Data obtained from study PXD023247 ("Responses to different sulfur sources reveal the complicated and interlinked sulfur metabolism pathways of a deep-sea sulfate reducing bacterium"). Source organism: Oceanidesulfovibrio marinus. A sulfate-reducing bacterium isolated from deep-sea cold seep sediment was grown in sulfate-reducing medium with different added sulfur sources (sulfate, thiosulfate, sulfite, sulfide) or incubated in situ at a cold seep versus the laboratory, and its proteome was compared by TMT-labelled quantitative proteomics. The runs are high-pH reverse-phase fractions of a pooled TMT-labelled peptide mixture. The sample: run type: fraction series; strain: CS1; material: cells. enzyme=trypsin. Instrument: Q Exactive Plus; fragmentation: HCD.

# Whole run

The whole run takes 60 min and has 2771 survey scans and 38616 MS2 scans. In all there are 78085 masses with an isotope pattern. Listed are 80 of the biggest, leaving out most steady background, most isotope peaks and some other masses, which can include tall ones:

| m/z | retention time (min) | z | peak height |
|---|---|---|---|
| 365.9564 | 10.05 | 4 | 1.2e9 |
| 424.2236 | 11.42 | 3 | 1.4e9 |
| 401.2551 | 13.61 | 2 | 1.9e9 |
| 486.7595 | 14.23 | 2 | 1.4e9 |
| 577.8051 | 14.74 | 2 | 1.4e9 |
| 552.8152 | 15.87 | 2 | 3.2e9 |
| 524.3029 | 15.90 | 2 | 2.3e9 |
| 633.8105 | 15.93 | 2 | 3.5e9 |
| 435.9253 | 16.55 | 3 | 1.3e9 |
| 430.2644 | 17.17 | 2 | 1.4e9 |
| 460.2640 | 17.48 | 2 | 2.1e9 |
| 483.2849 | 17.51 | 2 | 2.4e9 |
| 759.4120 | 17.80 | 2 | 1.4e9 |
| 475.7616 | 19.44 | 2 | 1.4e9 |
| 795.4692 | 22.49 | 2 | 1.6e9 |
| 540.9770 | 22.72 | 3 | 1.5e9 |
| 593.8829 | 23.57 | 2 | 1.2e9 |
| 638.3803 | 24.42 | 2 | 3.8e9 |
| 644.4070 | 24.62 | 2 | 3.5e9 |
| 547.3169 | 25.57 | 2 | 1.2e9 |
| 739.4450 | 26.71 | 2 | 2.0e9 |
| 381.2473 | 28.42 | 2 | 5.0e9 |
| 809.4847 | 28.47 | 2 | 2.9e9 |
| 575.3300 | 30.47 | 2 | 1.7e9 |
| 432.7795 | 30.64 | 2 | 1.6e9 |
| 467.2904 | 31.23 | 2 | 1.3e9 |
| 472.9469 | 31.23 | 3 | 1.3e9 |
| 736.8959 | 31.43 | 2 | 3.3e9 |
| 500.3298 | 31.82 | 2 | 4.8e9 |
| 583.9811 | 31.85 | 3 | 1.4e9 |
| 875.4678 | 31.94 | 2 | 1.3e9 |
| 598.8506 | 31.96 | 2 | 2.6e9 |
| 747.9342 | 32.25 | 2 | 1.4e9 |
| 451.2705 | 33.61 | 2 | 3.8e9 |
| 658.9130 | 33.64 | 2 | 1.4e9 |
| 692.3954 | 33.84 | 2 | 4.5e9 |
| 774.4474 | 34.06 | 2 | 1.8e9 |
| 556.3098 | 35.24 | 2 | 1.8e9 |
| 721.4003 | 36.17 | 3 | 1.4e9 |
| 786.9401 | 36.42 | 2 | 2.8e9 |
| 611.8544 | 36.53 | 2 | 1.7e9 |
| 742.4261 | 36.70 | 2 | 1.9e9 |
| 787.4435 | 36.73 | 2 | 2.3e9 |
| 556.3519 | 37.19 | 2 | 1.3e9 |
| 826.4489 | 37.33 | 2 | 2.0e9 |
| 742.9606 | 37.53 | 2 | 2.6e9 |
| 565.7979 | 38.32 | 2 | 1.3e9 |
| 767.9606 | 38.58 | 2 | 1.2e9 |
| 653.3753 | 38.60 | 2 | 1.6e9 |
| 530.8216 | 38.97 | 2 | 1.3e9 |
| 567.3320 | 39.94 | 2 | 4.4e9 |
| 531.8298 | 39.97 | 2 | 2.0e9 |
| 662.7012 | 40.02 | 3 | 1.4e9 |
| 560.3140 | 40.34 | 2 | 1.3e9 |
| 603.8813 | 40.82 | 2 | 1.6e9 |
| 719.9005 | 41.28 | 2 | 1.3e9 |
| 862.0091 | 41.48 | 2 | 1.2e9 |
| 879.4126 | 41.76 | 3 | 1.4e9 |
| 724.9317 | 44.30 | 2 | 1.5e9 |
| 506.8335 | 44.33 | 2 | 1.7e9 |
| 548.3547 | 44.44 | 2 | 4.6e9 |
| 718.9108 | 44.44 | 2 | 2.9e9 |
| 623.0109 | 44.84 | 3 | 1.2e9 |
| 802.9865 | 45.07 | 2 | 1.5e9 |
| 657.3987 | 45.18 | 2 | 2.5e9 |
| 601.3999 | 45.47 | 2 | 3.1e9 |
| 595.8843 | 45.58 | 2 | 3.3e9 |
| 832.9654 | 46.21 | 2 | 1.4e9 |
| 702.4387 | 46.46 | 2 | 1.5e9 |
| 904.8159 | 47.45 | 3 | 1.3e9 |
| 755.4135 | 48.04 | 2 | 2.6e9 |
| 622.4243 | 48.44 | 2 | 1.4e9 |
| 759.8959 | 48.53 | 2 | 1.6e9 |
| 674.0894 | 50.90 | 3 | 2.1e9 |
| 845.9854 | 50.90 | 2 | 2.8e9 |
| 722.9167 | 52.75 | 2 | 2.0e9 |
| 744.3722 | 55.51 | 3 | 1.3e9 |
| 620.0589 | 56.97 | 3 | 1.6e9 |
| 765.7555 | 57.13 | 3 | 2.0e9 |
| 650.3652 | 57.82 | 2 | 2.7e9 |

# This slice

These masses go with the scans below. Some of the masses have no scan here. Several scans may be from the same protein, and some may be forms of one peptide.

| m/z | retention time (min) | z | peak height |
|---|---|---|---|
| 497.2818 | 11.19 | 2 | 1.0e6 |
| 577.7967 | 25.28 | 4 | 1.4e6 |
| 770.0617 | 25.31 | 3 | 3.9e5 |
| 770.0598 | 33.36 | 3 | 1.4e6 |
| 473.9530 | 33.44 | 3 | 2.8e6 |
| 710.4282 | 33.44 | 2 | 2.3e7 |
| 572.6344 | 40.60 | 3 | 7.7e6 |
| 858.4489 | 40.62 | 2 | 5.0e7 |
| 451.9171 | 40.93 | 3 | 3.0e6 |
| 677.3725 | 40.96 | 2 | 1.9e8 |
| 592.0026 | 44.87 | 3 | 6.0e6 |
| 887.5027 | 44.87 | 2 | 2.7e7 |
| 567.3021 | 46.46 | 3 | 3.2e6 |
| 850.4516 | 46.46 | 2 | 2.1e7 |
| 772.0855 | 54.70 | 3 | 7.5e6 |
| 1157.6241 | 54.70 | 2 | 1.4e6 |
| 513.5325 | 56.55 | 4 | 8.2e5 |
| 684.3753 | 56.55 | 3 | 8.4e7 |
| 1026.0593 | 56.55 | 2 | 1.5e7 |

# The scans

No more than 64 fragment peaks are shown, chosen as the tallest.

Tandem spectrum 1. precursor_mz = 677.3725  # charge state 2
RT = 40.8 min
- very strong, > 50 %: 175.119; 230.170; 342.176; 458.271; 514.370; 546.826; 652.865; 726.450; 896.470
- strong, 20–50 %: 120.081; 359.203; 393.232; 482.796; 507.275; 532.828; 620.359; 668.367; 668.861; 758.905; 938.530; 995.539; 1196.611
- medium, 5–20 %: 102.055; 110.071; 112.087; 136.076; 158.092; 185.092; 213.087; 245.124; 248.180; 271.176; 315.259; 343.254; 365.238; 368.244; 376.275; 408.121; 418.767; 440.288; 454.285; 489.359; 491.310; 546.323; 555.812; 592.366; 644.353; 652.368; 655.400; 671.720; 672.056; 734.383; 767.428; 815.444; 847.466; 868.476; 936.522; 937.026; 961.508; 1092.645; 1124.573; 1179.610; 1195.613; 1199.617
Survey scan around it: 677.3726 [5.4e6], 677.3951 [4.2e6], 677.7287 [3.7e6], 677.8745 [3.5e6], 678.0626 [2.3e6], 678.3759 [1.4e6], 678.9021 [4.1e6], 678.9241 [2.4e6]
What it could be:
#1 [+229.1629]-YNLFEVPSR, 0.99
What each peak is: 175.119: y1 +R, 359.203: y3 +PS, 458.271: y4 +V, 734.383: y6 +FE, 847.466: y7 +L, 961.508: y8 +N, 393.232: b1 +[+229.1629]-Y, 507.275: b2 +N, 620.359: b3 +L, 767.428: b4 +F, 896.470: b5 +E, 995.539: b6 +V, 158.092: y1-NH3, 245.124: y2-NH3, 342.176: y3-NH3, 365.238: a1, 592.366: a3, 868.476: a5, 668.367: p-H2O++, 668.861: p-NH3++, 102.055: imm. E, 112.087: imm. R-NH3, 120.081: imm. F, 136.076: imm. Y, 230.170: intact tag

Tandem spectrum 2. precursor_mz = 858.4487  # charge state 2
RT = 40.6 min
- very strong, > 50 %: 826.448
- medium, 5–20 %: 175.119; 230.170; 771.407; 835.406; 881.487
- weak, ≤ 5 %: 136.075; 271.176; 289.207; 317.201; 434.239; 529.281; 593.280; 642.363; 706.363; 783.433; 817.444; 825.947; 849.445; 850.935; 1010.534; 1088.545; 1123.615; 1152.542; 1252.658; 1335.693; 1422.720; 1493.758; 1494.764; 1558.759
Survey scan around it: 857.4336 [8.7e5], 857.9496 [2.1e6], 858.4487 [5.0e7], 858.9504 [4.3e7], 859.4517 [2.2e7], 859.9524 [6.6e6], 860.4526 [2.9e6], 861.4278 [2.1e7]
What it could be:
#1 [+229.1629]-SM[+15.9949]ELEPGYLYLR, 0.99
What each peak is: 175.119: y1 +R, 881.487: y7, 1010.534: y8 +E, 1123.615: y9 +L, 1252.658: y10 +E, 317.201: b1 +[+229.1629]-S, 593.280: b3 +M[+15.9949]E, 706.363: b4 +L, 835.406: b5 +E, 1152.542: b8 +PGY, 271.176: y2-NH3, 434.239: y3-NH3, 1335.693: y11-CH4SO, 529.281: b3-CH4SO, 642.363: b4-CH4SO, 771.407: b5-CH4SO, 1088.545: b8-CH4SO, 289.207: a1, 826.448: p-CH4SO++, 849.445: p-H2O++, 136.075: imm. Y, 230.170: intact tag

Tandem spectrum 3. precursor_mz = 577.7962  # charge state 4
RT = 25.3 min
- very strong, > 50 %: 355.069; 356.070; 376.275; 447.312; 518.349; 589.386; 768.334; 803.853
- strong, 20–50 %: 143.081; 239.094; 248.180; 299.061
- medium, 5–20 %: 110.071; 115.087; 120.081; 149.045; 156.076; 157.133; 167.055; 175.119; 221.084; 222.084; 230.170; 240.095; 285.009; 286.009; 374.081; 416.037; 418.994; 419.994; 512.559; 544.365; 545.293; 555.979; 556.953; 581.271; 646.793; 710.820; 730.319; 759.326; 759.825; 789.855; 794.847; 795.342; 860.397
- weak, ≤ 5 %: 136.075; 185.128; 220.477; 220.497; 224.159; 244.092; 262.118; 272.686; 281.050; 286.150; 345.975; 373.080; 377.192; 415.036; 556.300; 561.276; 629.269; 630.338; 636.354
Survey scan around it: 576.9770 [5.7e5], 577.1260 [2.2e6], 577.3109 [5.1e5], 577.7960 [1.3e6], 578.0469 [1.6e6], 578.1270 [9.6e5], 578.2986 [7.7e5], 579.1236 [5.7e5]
What it could be:
#1 [+229.1629]-FNEHTSSEMQDAIAAAK[+229.1629], 0.99
What each peak is: 376.275: y1 +K[+229.1629], 447.312: y2 +A, 224.159: y2++, 518.349: y3 +A, 589.386: y4 +A, 581.271: b8++, 646.793: b9++ +M, 710.820: b10++ +Q, 768.334: b11++ +D, 803.853: b12++ +A, 860.397: b13++ +I, 759.326: b11-H2O++, 759.825: b11-NH3++, 794.847: b12-H2O++, 795.342: b12-NH3++, 115.087: internal AA-CO, 143.081: internal AA, 157.133: internal AI-CO, 185.128: internal AI, 244.092: internal NE, 110.071: imm. H, 120.081: imm. F, 230.170: intact tag

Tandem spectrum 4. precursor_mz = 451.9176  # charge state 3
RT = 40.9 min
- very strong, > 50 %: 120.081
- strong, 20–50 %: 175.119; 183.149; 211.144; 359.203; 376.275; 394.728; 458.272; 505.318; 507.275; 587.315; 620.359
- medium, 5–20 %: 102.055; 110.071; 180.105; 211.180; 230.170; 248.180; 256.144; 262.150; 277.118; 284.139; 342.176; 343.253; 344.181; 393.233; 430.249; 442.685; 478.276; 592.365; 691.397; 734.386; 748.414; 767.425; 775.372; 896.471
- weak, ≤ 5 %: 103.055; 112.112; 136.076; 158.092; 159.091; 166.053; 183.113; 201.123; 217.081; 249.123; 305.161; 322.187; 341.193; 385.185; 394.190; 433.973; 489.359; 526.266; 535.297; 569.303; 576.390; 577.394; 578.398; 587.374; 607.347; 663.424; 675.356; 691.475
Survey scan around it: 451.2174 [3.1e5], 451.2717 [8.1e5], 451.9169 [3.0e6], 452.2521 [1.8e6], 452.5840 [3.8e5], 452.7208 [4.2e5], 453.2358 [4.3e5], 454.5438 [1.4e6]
Same neutral mass as scan 1, at another charge and at about the same time. The peaks in common include scan 1's b2, b3, b4, b5, y1, y3, y4 and y6.
What it could be:
#1 [+229.1629]-YNLFEVPSR, 0.99
What each peak is: 175.119: y1 +R, 262.150: y2 +S, 359.203: y3 +P, 180.105: y3++, 458.272: y4 +V, 587.315: y5 +E, 734.386: y6 +F, 393.233: b1 +[+229.1629]-Y, 507.275: b2 +N, 620.359: b3 +L, 767.425: b4 +F, 896.471: b5 +E, 158.092: y1-NH3, 341.193: y3-H2O, 342.176: y3-NH3, 569.303: y5-H2O, 592.365: a3, 249.123: internal FE-CO, 277.118: internal FE, 102.055: imm. E, 120.081: imm. F, 136.076: imm. Y, 230.170: intact tag

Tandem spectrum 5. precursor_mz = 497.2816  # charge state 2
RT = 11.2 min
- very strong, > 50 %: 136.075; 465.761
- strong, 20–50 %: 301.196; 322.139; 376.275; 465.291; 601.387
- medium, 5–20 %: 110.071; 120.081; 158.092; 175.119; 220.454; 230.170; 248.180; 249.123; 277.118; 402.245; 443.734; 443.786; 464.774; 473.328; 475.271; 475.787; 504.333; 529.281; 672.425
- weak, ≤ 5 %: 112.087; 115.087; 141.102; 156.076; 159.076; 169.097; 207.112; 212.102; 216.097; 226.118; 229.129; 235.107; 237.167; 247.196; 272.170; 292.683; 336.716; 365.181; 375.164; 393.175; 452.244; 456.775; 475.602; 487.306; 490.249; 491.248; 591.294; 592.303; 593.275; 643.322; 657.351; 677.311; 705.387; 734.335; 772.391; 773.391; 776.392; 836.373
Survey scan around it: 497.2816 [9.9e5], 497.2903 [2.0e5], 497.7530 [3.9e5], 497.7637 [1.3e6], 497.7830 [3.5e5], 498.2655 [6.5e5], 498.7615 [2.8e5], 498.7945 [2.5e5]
What it could be:
#1 TGYAPQK[+229.1629], 0.98
What each peak is: 376.275: y1 +K[+229.1629], 504.333: y2 +Q, 601.387: y3 +P, 672.425: y4 +A, 336.716: y4++, 159.076: b2 +TG, 322.139: b3 +Y, 393.175: b4 +A, 487.306: y2-NH3, 375.164: b4-H2O, 365.181: a4, 136.075: imm. Y, 230.170: intact tag

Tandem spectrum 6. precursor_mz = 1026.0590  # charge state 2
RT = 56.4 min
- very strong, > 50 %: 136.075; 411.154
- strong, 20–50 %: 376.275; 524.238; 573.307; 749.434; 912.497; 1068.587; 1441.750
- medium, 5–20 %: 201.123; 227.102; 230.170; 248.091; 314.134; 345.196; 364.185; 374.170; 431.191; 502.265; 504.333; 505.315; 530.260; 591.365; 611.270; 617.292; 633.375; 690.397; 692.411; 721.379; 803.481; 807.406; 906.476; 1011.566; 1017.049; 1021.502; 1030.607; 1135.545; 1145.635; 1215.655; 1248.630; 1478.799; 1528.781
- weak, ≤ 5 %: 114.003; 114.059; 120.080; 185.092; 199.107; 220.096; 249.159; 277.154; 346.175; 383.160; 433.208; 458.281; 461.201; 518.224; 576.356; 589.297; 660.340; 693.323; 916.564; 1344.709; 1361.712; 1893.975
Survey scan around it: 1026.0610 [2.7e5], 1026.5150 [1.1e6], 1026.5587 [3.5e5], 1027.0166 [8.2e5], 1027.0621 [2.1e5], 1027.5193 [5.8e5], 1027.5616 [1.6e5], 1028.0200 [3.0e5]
What it could be:
#1 [+229.1629]-DIDSFVDNIIGGAEK[+229.1629], 0.99
What each peak is: 376.275: y1 +K[+229.1629], 505.315: y2 +E, 576.356: y3 +A, 633.375: y4 +G, 690.397: y5 +G, 803.481: y6 +I, 916.564: y7 +I, 1030.607: y8 +N, 1145.635: y9 +D, 1478.799: y12 +SFV, 345.196: b1 +[+229.1629]-D, 458.281: b2 +I, 573.307: b3 +D, 660.340: b4 +S, 807.406: b5 +F, 906.476: b6 +V, 1021.502: b7 +D, 1135.545: b8 +N, 1248.630: b9 +I, 1361.712: b10 +I, 1528.781: b13-H2O, 1017.049: p-H2O++, 120.080: imm. F, 230.170: intact tag

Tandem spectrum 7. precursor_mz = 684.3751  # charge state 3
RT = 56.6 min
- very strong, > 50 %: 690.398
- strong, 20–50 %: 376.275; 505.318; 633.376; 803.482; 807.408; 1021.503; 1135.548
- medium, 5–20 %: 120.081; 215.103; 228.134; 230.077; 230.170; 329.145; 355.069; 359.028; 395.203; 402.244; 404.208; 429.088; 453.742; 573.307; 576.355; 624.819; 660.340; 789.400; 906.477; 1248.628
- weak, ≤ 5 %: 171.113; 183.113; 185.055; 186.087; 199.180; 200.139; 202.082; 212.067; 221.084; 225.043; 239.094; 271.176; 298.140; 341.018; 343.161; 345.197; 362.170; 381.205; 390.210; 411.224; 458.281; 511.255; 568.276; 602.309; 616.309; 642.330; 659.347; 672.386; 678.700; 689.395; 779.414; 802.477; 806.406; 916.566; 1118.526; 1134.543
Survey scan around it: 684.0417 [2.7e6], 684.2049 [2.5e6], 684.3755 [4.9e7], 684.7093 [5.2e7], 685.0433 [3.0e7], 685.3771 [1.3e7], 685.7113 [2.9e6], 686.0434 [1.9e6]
The same neutral mass as scan 6, at another charge and at about the same time. Shared peaks include that scan's b9, y1, y2, y3, y4, y5, y6 and y7.
What it could be:
#1 [+229.1629]-DIDSFVDNIIGGAEK[+229.1629], 0.99
What each peak is: 376.275: y1 +K[+229.1629], 505.318: y2 +E, 576.355: y3 +A, 633.376: y4 +G, 690.398: y5 +G, 803.482: y6 +I, 402.244: y6++, 916.566: y7 +I, 345.197: b1 +[+229.1629]-D, 458.281: b2 +I, 573.307: b3 +D, 660.340: b4 +S, 807.408: b5 +F, 906.477: b6 +V, 1021.503: b7 +D, 1135.548: b8 +N, 1248.628: b9 +I, 672.386: y5-H2O, 642.330: b4-H2O, 789.400: b5-H2O, 1118.526: b8-NH3, 779.414: a5, 678.700: p-NH3+++, 171.113: internal IG, 186.087: internal GGA, 200.139: internal NI-CO, 202.082: internal DN-CO, 215.103: internal VD, 228.134: internal NI, 230.077: internal DN, 329.145: internal VDN, 343.161: internal DNI, 362.170: internal FVD, 120.081: imm. F, 230.170: intact tag

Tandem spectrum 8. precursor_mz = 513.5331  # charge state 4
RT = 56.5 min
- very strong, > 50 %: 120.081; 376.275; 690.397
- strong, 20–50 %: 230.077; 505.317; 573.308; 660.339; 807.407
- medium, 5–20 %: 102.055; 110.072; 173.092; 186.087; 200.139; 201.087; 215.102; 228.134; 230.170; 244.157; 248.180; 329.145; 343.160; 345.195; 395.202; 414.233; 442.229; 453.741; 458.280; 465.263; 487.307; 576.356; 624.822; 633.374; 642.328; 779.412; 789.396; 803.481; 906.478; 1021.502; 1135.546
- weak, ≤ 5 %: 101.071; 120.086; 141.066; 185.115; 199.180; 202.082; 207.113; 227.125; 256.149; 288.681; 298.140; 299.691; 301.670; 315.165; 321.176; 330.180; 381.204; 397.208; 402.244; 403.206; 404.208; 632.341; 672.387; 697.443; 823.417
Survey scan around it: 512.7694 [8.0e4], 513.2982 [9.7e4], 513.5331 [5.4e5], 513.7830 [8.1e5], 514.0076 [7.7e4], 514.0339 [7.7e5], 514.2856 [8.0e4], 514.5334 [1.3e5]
Same neutral mass as scan 6, in a different charge state and at about the same time. The peaks in common include scan 6's b7, b8, y1, y2, y3, y4, y5 and y6.
What it could be:
#1 [+229.1629]-DIDSFVDNIIGGAEK[+229.1629], 0.99
What each peak is: 376.275: y1 +K[+229.1629], 505.317: y2 +E, 576.356: y3 +A, 288.681: y3++, 633.374: y4 +G, 690.397: y5 +G, 803.481: y6 +I, 402.244: y6++, 345.195: b1 +[+229.1629]-D, 458.280: b2 +I, 573.308: b3 +D, 660.339: b4 +S, 807.407: b5 +F, 906.478: b6 +V, 1021.502: b7 +D, 1135.546: b8 +N, 487.307: y2-H2O, 244.157: y2-H2O++, 672.387: y5-H2O, 642.328: b4-H2O, 789.396: b5-H2O, 632.341: a4, 779.412: a5, 173.092: internal AE-CO, 186.087: internal GGA, 200.139: internal NI-CO, 201.087: internal AE, 202.082: internal DN-CO, 215.102: internal VD, 228.134: internal NI, 230.077: internal DN, 329.145: internal VDN, 343.160: internal DNI, 442.229: internal VDNI, 102.055: imm. E, 120.081: imm. F, 230.170: intact tag

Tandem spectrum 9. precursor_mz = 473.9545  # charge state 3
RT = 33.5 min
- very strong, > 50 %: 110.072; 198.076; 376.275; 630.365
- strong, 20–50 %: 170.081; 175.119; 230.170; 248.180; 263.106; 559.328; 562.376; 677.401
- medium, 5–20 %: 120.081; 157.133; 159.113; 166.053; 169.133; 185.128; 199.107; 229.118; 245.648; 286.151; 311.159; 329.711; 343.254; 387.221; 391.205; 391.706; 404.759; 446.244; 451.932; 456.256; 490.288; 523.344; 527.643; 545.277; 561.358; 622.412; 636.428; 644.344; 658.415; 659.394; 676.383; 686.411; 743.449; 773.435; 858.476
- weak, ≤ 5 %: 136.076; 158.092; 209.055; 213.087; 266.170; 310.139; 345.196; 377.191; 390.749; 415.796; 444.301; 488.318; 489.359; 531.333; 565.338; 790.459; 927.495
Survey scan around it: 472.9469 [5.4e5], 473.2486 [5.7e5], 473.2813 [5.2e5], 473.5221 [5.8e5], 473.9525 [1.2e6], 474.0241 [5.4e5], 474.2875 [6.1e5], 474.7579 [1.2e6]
What it could be:
#1 [+229.1629]-DTIAIDSVK[+229.1629], 0.99
What each peak is: 376.275: y1 +K[+229.1629], 562.376: y3 +SV, 677.401: y4 +D, 345.196: b1 +[+229.1629]-D, 446.244: b2 +T, 559.328: b3 +I, 630.365: b4 +A, 743.449: b5 +I, 858.476: b6 +D, 659.394: y4-H2O, 927.495: b7-H2O, 531.333: a3, 230.170: intact tag

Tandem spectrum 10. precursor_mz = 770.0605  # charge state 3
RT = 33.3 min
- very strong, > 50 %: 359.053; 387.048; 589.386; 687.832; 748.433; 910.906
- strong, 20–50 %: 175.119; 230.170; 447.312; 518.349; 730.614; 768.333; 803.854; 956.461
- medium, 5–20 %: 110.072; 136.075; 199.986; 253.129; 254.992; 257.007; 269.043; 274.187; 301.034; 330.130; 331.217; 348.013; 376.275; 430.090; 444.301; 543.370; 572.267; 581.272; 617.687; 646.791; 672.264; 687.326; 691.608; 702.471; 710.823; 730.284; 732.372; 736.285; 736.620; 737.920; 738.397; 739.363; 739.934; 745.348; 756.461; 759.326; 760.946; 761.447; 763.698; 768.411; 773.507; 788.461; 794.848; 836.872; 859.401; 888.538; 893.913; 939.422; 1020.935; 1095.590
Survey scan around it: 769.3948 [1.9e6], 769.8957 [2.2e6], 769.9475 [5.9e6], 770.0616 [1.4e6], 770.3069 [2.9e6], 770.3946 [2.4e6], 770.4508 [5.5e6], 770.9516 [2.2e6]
The same neutral mass as scan 3, at another charge, but 8 min later. The peaks in common include that scan's b9++, b10++, b11++, b12++, y1, y2, y3 and y4.
What it could be:
#1 [+229.1629]-FNEHTSSEMQDAIAAAK[+229.1629], 0.99
What each peak is: 376.275: y1 +K[+229.1629], 447.312: y2 +A, 518.349: y3 +A, 589.386: y4 +A, 702.471: y5 +I, 773.507: y6 +A, 888.538: y7 +D, 581.272: b8++, 646.791: b9++ +M, 710.823: b10++ +Q, 768.333: b11++ +D, 803.854: b12++ +A, 572.267: b8-H2O++, 759.326: b11-H2O++, 794.848: b12-H2O++, 110.072: imm. H, 230.170: intact tag

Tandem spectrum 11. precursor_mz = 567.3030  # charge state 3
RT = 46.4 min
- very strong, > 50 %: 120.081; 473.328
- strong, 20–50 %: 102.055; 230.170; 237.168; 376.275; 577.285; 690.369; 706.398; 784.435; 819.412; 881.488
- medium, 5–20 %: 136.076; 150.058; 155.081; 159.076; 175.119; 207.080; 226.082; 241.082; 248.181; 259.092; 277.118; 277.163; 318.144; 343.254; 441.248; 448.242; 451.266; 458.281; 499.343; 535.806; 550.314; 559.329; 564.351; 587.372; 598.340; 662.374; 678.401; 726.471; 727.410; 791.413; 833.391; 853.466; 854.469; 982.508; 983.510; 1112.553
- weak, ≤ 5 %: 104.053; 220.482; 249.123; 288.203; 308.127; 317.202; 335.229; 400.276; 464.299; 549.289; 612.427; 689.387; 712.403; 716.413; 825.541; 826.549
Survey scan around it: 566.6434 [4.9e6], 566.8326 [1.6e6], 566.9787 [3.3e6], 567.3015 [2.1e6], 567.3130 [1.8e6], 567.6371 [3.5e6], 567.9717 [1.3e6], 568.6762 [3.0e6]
Relative to scan 2, the neutral mass is about 16.00 Da lighter. Shared peaks include that scan's b1, y1 and y7. Moved by the same mass: scan 2's b3 to 577.285, b4 to 690.369, b5 to 819.412.
What it could be:
#1 [+229.1629]-SMELEPGYLYLR, 0.99
What each peak is: 175.119: y1 +R, 288.203: y2 +L, 451.266: y3 +Y, 564.351: y4 +L, 727.410: y5 +Y, 784.435: y6 +G, 881.488: y7 +P, 441.248: y7++, 317.202: b1 +[+229.1629]-S, 448.242: b2 +M, 577.285: b3 +E, 690.369: b4 +L, 819.412: b5 +E, 549.289: a3, 662.374: a4, 791.413: a5, 318.144: internal PGY, 102.055: imm. E, 104.053: imm. M, 136.076: imm. Y, 230.170: intact tag

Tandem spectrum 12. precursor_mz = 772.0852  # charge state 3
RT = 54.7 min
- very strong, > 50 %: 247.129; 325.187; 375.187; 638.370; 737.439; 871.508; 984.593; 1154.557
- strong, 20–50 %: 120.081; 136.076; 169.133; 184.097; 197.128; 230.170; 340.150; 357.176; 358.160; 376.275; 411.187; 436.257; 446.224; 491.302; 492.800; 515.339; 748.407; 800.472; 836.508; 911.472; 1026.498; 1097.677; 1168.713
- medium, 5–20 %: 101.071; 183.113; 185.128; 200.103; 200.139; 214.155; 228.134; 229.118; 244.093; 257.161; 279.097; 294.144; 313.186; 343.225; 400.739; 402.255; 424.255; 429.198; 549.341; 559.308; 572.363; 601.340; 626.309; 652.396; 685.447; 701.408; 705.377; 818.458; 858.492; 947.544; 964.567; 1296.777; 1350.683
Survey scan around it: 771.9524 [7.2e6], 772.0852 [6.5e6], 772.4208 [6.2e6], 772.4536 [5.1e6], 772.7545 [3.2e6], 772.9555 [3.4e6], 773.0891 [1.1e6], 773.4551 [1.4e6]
What it could be:
#1 [+229.1629]-LEEFYDQPVQVVFDK[+229.1629], 0.99
What each peak is: 376.275: y1 +K[+229.1629], 491.302: y2 +D, 638.370: y3 +F, 737.439: y4 +V, 836.508: y5 +V, 964.567: y6 +Q, 601.340: b3 +[+229.1629]-LEE, 748.407: b4 +F, 911.472: b5 +Y, 1026.498: b6 +D, 1154.557: b7 +Q, 1350.683: b9 +PV, 947.544: y6-NH3, 325.187: internal QPV, 424.255: internal PVQV, 101.071: imm. Q, 120.081: imm. F, 136.076: imm. Y, 230.170: intact tag

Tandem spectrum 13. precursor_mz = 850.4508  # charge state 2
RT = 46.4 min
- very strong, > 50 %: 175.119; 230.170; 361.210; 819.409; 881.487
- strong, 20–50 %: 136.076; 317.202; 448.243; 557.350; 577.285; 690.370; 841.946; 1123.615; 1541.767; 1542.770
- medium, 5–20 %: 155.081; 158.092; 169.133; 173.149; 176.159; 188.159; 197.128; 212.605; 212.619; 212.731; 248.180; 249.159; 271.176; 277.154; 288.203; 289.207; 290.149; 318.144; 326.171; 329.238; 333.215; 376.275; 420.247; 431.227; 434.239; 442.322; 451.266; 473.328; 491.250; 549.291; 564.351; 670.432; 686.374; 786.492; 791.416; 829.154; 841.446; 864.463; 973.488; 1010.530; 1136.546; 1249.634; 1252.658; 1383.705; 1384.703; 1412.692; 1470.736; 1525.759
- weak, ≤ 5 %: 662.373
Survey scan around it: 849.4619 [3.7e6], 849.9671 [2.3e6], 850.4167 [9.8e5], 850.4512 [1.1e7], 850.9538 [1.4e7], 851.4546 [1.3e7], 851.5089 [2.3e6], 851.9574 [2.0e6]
Same neutral mass as scan 11, at another charge and at about the same time. Shared peaks include that scan's b3, b4, b5, y1, y2, y3, y4 and y7.
What it could be:
#1 [+229.1629]-SMELEPGYLYLR, 0.99
What each peak is: 175.119: y1 +R, 288.203: y2 +L, 451.266: y3 +Y, 564.351: y4 +L, 881.487: y7 +PGY, 1010.530: y8 +E, 1123.615: y9 +L, 1252.658: y10 +E, 1383.705: y11 +M, 317.202: b1 +[+229.1629]-S, 448.243: b2 +M, 577.285: b3 +E, 690.370: b4 +L, 819.409: b5 +E, 973.488: b7 +PG, 1136.546: b8 +Y, 1249.634: b9 +L, 1412.692: b10 +Y, 158.092: y1-NH3, 271.176: y2-NH3, 434.239: y3-NH3, 864.463: y7-NH3, 289.207: a1, 420.247: a2, 549.291: a3, 662.373: a4, 791.416: a5, 1384.703: a10, 841.446: p-H2O++, 155.081: internal PG, 249.159: internal YL-CO, 277.154: internal YL, 318.144: internal PGY, 431.227: internal PGYL, 136.076: imm. Y, 230.170: intact tag, 841.946: p-H2O++ M+1

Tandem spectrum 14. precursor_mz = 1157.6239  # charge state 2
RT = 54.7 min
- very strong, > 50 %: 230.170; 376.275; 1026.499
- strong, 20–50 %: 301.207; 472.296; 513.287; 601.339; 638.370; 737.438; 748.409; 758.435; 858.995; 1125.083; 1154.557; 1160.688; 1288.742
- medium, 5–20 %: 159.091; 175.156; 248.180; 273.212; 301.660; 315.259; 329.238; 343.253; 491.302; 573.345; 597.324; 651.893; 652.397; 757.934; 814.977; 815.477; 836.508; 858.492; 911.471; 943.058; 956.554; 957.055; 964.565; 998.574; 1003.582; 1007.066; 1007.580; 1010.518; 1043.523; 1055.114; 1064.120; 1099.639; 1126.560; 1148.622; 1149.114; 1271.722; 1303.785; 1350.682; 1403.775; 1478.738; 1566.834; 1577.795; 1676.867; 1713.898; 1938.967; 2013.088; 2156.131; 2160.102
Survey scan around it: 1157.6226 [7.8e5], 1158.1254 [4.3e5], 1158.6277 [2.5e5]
Same neutral mass as scan 12, in a different charge state and at about the same time. Shared peaks include scan 12's b7, b9, y1, y2, y3, y4, y5 and y6.
What it could be:
#1 [+229.1629]-LEEFYDQPVQVVFDK[+229.1629], 0.99
What each peak is: 376.275: y1 +K[+229.1629], 491.302: y2 +D, 638.370: y3 +F, 737.438: y4 +V, 836.508: y5 +V, 964.565: y6 +Q, 1160.688: y8 +PV, 1288.742: y9 +Q, 1403.775: y10 +D, 1566.834: y11 +Y, 1713.898: y12 +F, 343.253: b1 +[+229.1629]-L, 472.296: b2 +E, 601.339: b3 +E, 748.409: b4 +F, 911.471: b5 +Y, 1026.499: b6 +D, 1154.557: b7 +Q, 1350.682: b9 +PV, 1478.738: b10 +Q, 1577.795: b11 +V, 1676.867: b12 +V, 1938.967: b14 +FD, 1271.722: y9-NH3, 315.259: a1, 573.345: a3, 1126.560: a7, 1148.622: p-H2O++, 1149.114: p-NH3++, 230.170: intact tag

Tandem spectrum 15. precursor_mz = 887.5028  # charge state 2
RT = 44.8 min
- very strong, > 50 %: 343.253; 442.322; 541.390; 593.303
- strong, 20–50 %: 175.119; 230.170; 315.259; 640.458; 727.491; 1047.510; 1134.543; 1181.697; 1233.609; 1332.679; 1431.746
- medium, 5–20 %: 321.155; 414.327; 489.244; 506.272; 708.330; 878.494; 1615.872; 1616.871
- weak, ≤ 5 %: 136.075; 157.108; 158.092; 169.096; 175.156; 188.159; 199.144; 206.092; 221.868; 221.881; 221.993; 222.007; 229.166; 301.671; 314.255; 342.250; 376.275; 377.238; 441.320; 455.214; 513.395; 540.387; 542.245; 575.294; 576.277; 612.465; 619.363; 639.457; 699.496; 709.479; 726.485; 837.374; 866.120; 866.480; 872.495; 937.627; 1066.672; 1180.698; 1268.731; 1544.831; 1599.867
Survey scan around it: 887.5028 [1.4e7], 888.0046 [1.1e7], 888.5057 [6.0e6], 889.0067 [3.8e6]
What it could be:
#1 [+229.1629]-LVVVSPIEDSPAYR, 0.99
What each peak is: 175.119: y1 +R, 506.272: y4 +PAY, 593.303: y5 +S, 708.330: y6 +D, 837.374: y7 +E, 1047.510: y9 +PI, 1134.543: y10 +S, 1233.609: y11 +V, 1332.679: y12 +V, 1431.746: y13 +V, 343.253: b1 +[+229.1629]-L, 442.322: b2 +V, 541.390: b3 +V, 640.458: b4 +V, 727.491: b5 +S, 937.627: b7 +PI, 1066.672: b8 +E, 1181.697: b9 +D, 1268.731: b10 +S, 1599.867: b13 +PAY, 157.108: y1-H2O, 158.092: y1-NH3, 321.155: y2-NH3, 489.244: y4-NH3, 575.294: y5-H2O, 576.277: y5-NH3, 709.479: b5-H2O, 315.259: a1, 414.327: a2, 513.395: a3, 612.465: a4, 699.496: a5, 878.494: p-H2O++, 169.096: internal PA, 199.144: internal VV, 455.214: internal PIED, 542.245: internal PIEDS, 136.075: imm. Y, 230.170: intact tag

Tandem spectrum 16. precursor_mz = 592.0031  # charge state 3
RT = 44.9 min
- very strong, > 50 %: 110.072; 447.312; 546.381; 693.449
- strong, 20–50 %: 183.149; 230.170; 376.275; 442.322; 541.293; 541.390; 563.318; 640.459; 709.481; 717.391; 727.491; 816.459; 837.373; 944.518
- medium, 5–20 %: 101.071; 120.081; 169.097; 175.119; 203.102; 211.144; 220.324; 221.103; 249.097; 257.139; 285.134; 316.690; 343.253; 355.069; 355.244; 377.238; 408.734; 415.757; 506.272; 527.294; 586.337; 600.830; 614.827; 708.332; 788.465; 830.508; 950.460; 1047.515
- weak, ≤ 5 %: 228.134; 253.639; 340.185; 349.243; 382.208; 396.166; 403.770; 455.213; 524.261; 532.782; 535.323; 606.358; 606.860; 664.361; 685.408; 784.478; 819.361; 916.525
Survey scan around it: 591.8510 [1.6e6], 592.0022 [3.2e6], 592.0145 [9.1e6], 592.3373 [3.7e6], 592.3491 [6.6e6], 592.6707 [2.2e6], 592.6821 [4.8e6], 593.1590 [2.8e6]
Same neutral mass as scan 15, at another charge and at about the same time. Recurring here: that scan's b3, b4, b5, y1, y4, y6, y7 and y9.
What it could be:
#1 [+229.1629]-LVVVSPIEDSPAYR, 0.99
What each peak is: 175.119: y1 +R, 506.272: y4 +PAY, 253.639: y4++, 708.332: y6 +DS, 837.373: y7 +E, 950.460: y8 +I, 1047.515: y9 +P, 524.261: y9++, 343.253: b1 +[+229.1629]-L, 442.322: b2 +V, 541.390: b3 +V, 640.459: b4 +V, 727.491: b5 +S, 819.361: y7-H2O, 709.481: b5-H2O, 340.185: internal PIE, 455.213: internal PIED, 230.170: intact tag

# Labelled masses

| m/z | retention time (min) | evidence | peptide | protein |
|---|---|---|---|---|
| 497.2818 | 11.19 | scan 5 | TGYAPQK[+229.1629] | Universal stress protein (A0A6P1ZKZ7) |
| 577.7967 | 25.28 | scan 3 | [+229.1629]-FNEHTSSEMQDAIAAAK[+229.1629] | S41 family peptidase (A0ABX6NFZ7) |
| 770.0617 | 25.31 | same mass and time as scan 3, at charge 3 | [+229.1629]-FNEHTSSEMQDAIAAAK[+229.1629] | S41 family peptidase (A0ABX6NFZ7) |
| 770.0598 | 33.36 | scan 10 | [+229.1629]-FNEHTSSEMQDAIAAAK[+229.1629] | S41 family peptidase (A0ABX6NFZ7) |
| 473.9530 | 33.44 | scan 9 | [+229.1629]-DTIAIDSVK[+229.1629] | S41 family peptidase (A0ABX6NFZ7) |
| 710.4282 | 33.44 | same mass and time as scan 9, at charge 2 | [+229.1629]-DTIAIDSVK[+229.1629] | S41 family peptidase (A0ABX6NFZ7) |
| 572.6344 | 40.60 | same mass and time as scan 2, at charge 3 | [+229.1629]-SM[+15.9949]ELEPGYLYLR | S41 family peptidase (A0ABX6NFZ7) |
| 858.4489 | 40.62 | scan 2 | [+229.1629]-SM[+15.9949]ELEPGYLYLR | S41 family peptidase (A0ABX6NFZ7) |
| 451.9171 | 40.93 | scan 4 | [+229.1629]-YNLFEVPSR | Universal stress protein (A0A6P1ZKZ7) |
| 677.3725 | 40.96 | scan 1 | [+229.1629]-YNLFEVPSR | Universal stress protein (A0A6P1ZKZ7) |
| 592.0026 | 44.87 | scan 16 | [+229.1629]-LVVVSPIEDSPAYR | S41 family peptidase (A0ABX6NFZ7) |
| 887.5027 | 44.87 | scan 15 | [+229.1629]-LVVVSPIEDSPAYR | S41 family peptidase (A0ABX6NFZ7) |
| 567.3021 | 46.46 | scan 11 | [+229.1629]-SMELEPGYLYLR | S41 family peptidase (A0ABX6NFZ7) |
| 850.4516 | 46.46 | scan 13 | [+229.1629]-SMELEPGYLYLR | S41 family peptidase (A0ABX6NFZ7) |
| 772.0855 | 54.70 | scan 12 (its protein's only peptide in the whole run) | [+229.1629]-LEEFYDQPVQVVFDK[+229.1629] | HD domain-containing protein (A0A6P1ZQ63) (rests on one peptide) |
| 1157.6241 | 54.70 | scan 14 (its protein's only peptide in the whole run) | [+229.1629]-LEEFYDQPVQVVFDK[+229.1629] | HD domain-containing protein (A0A6P1ZQ63) (rests on one peptide) |
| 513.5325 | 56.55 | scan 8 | [+229.1629]-DIDSFVDNIIGGAEK[+229.1629] | Universal stress protein (A0A6P1ZKZ7) |
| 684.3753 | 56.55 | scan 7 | [+229.1629]-DIDSFVDNIIGGAEK[+229.1629] | Universal stress protein (A0A6P1ZKZ7) |
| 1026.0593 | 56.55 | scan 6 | [+229.1629]-DIDSFVDNIIGGAEK[+229.1629] | Universal stress protein (A0A6P1ZKZ7) |

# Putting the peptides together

- Scans 1, 4, 5, 6, 7 and 8: 3 peptides of Universal stress protein (DQK91_03700, A0A6P1ZKZ7). These scans cover residues 47-70 and 91-97 of its 148 residues.
- Scans 2, 3, 9, 10, 11, 13, 15 and 16: 4 peptides of S41 family peptidase (E8L03_06145, A0ABX6NFZ7). These scans cover residues 104-117, 174-194 and 198-214 of its 419 residues.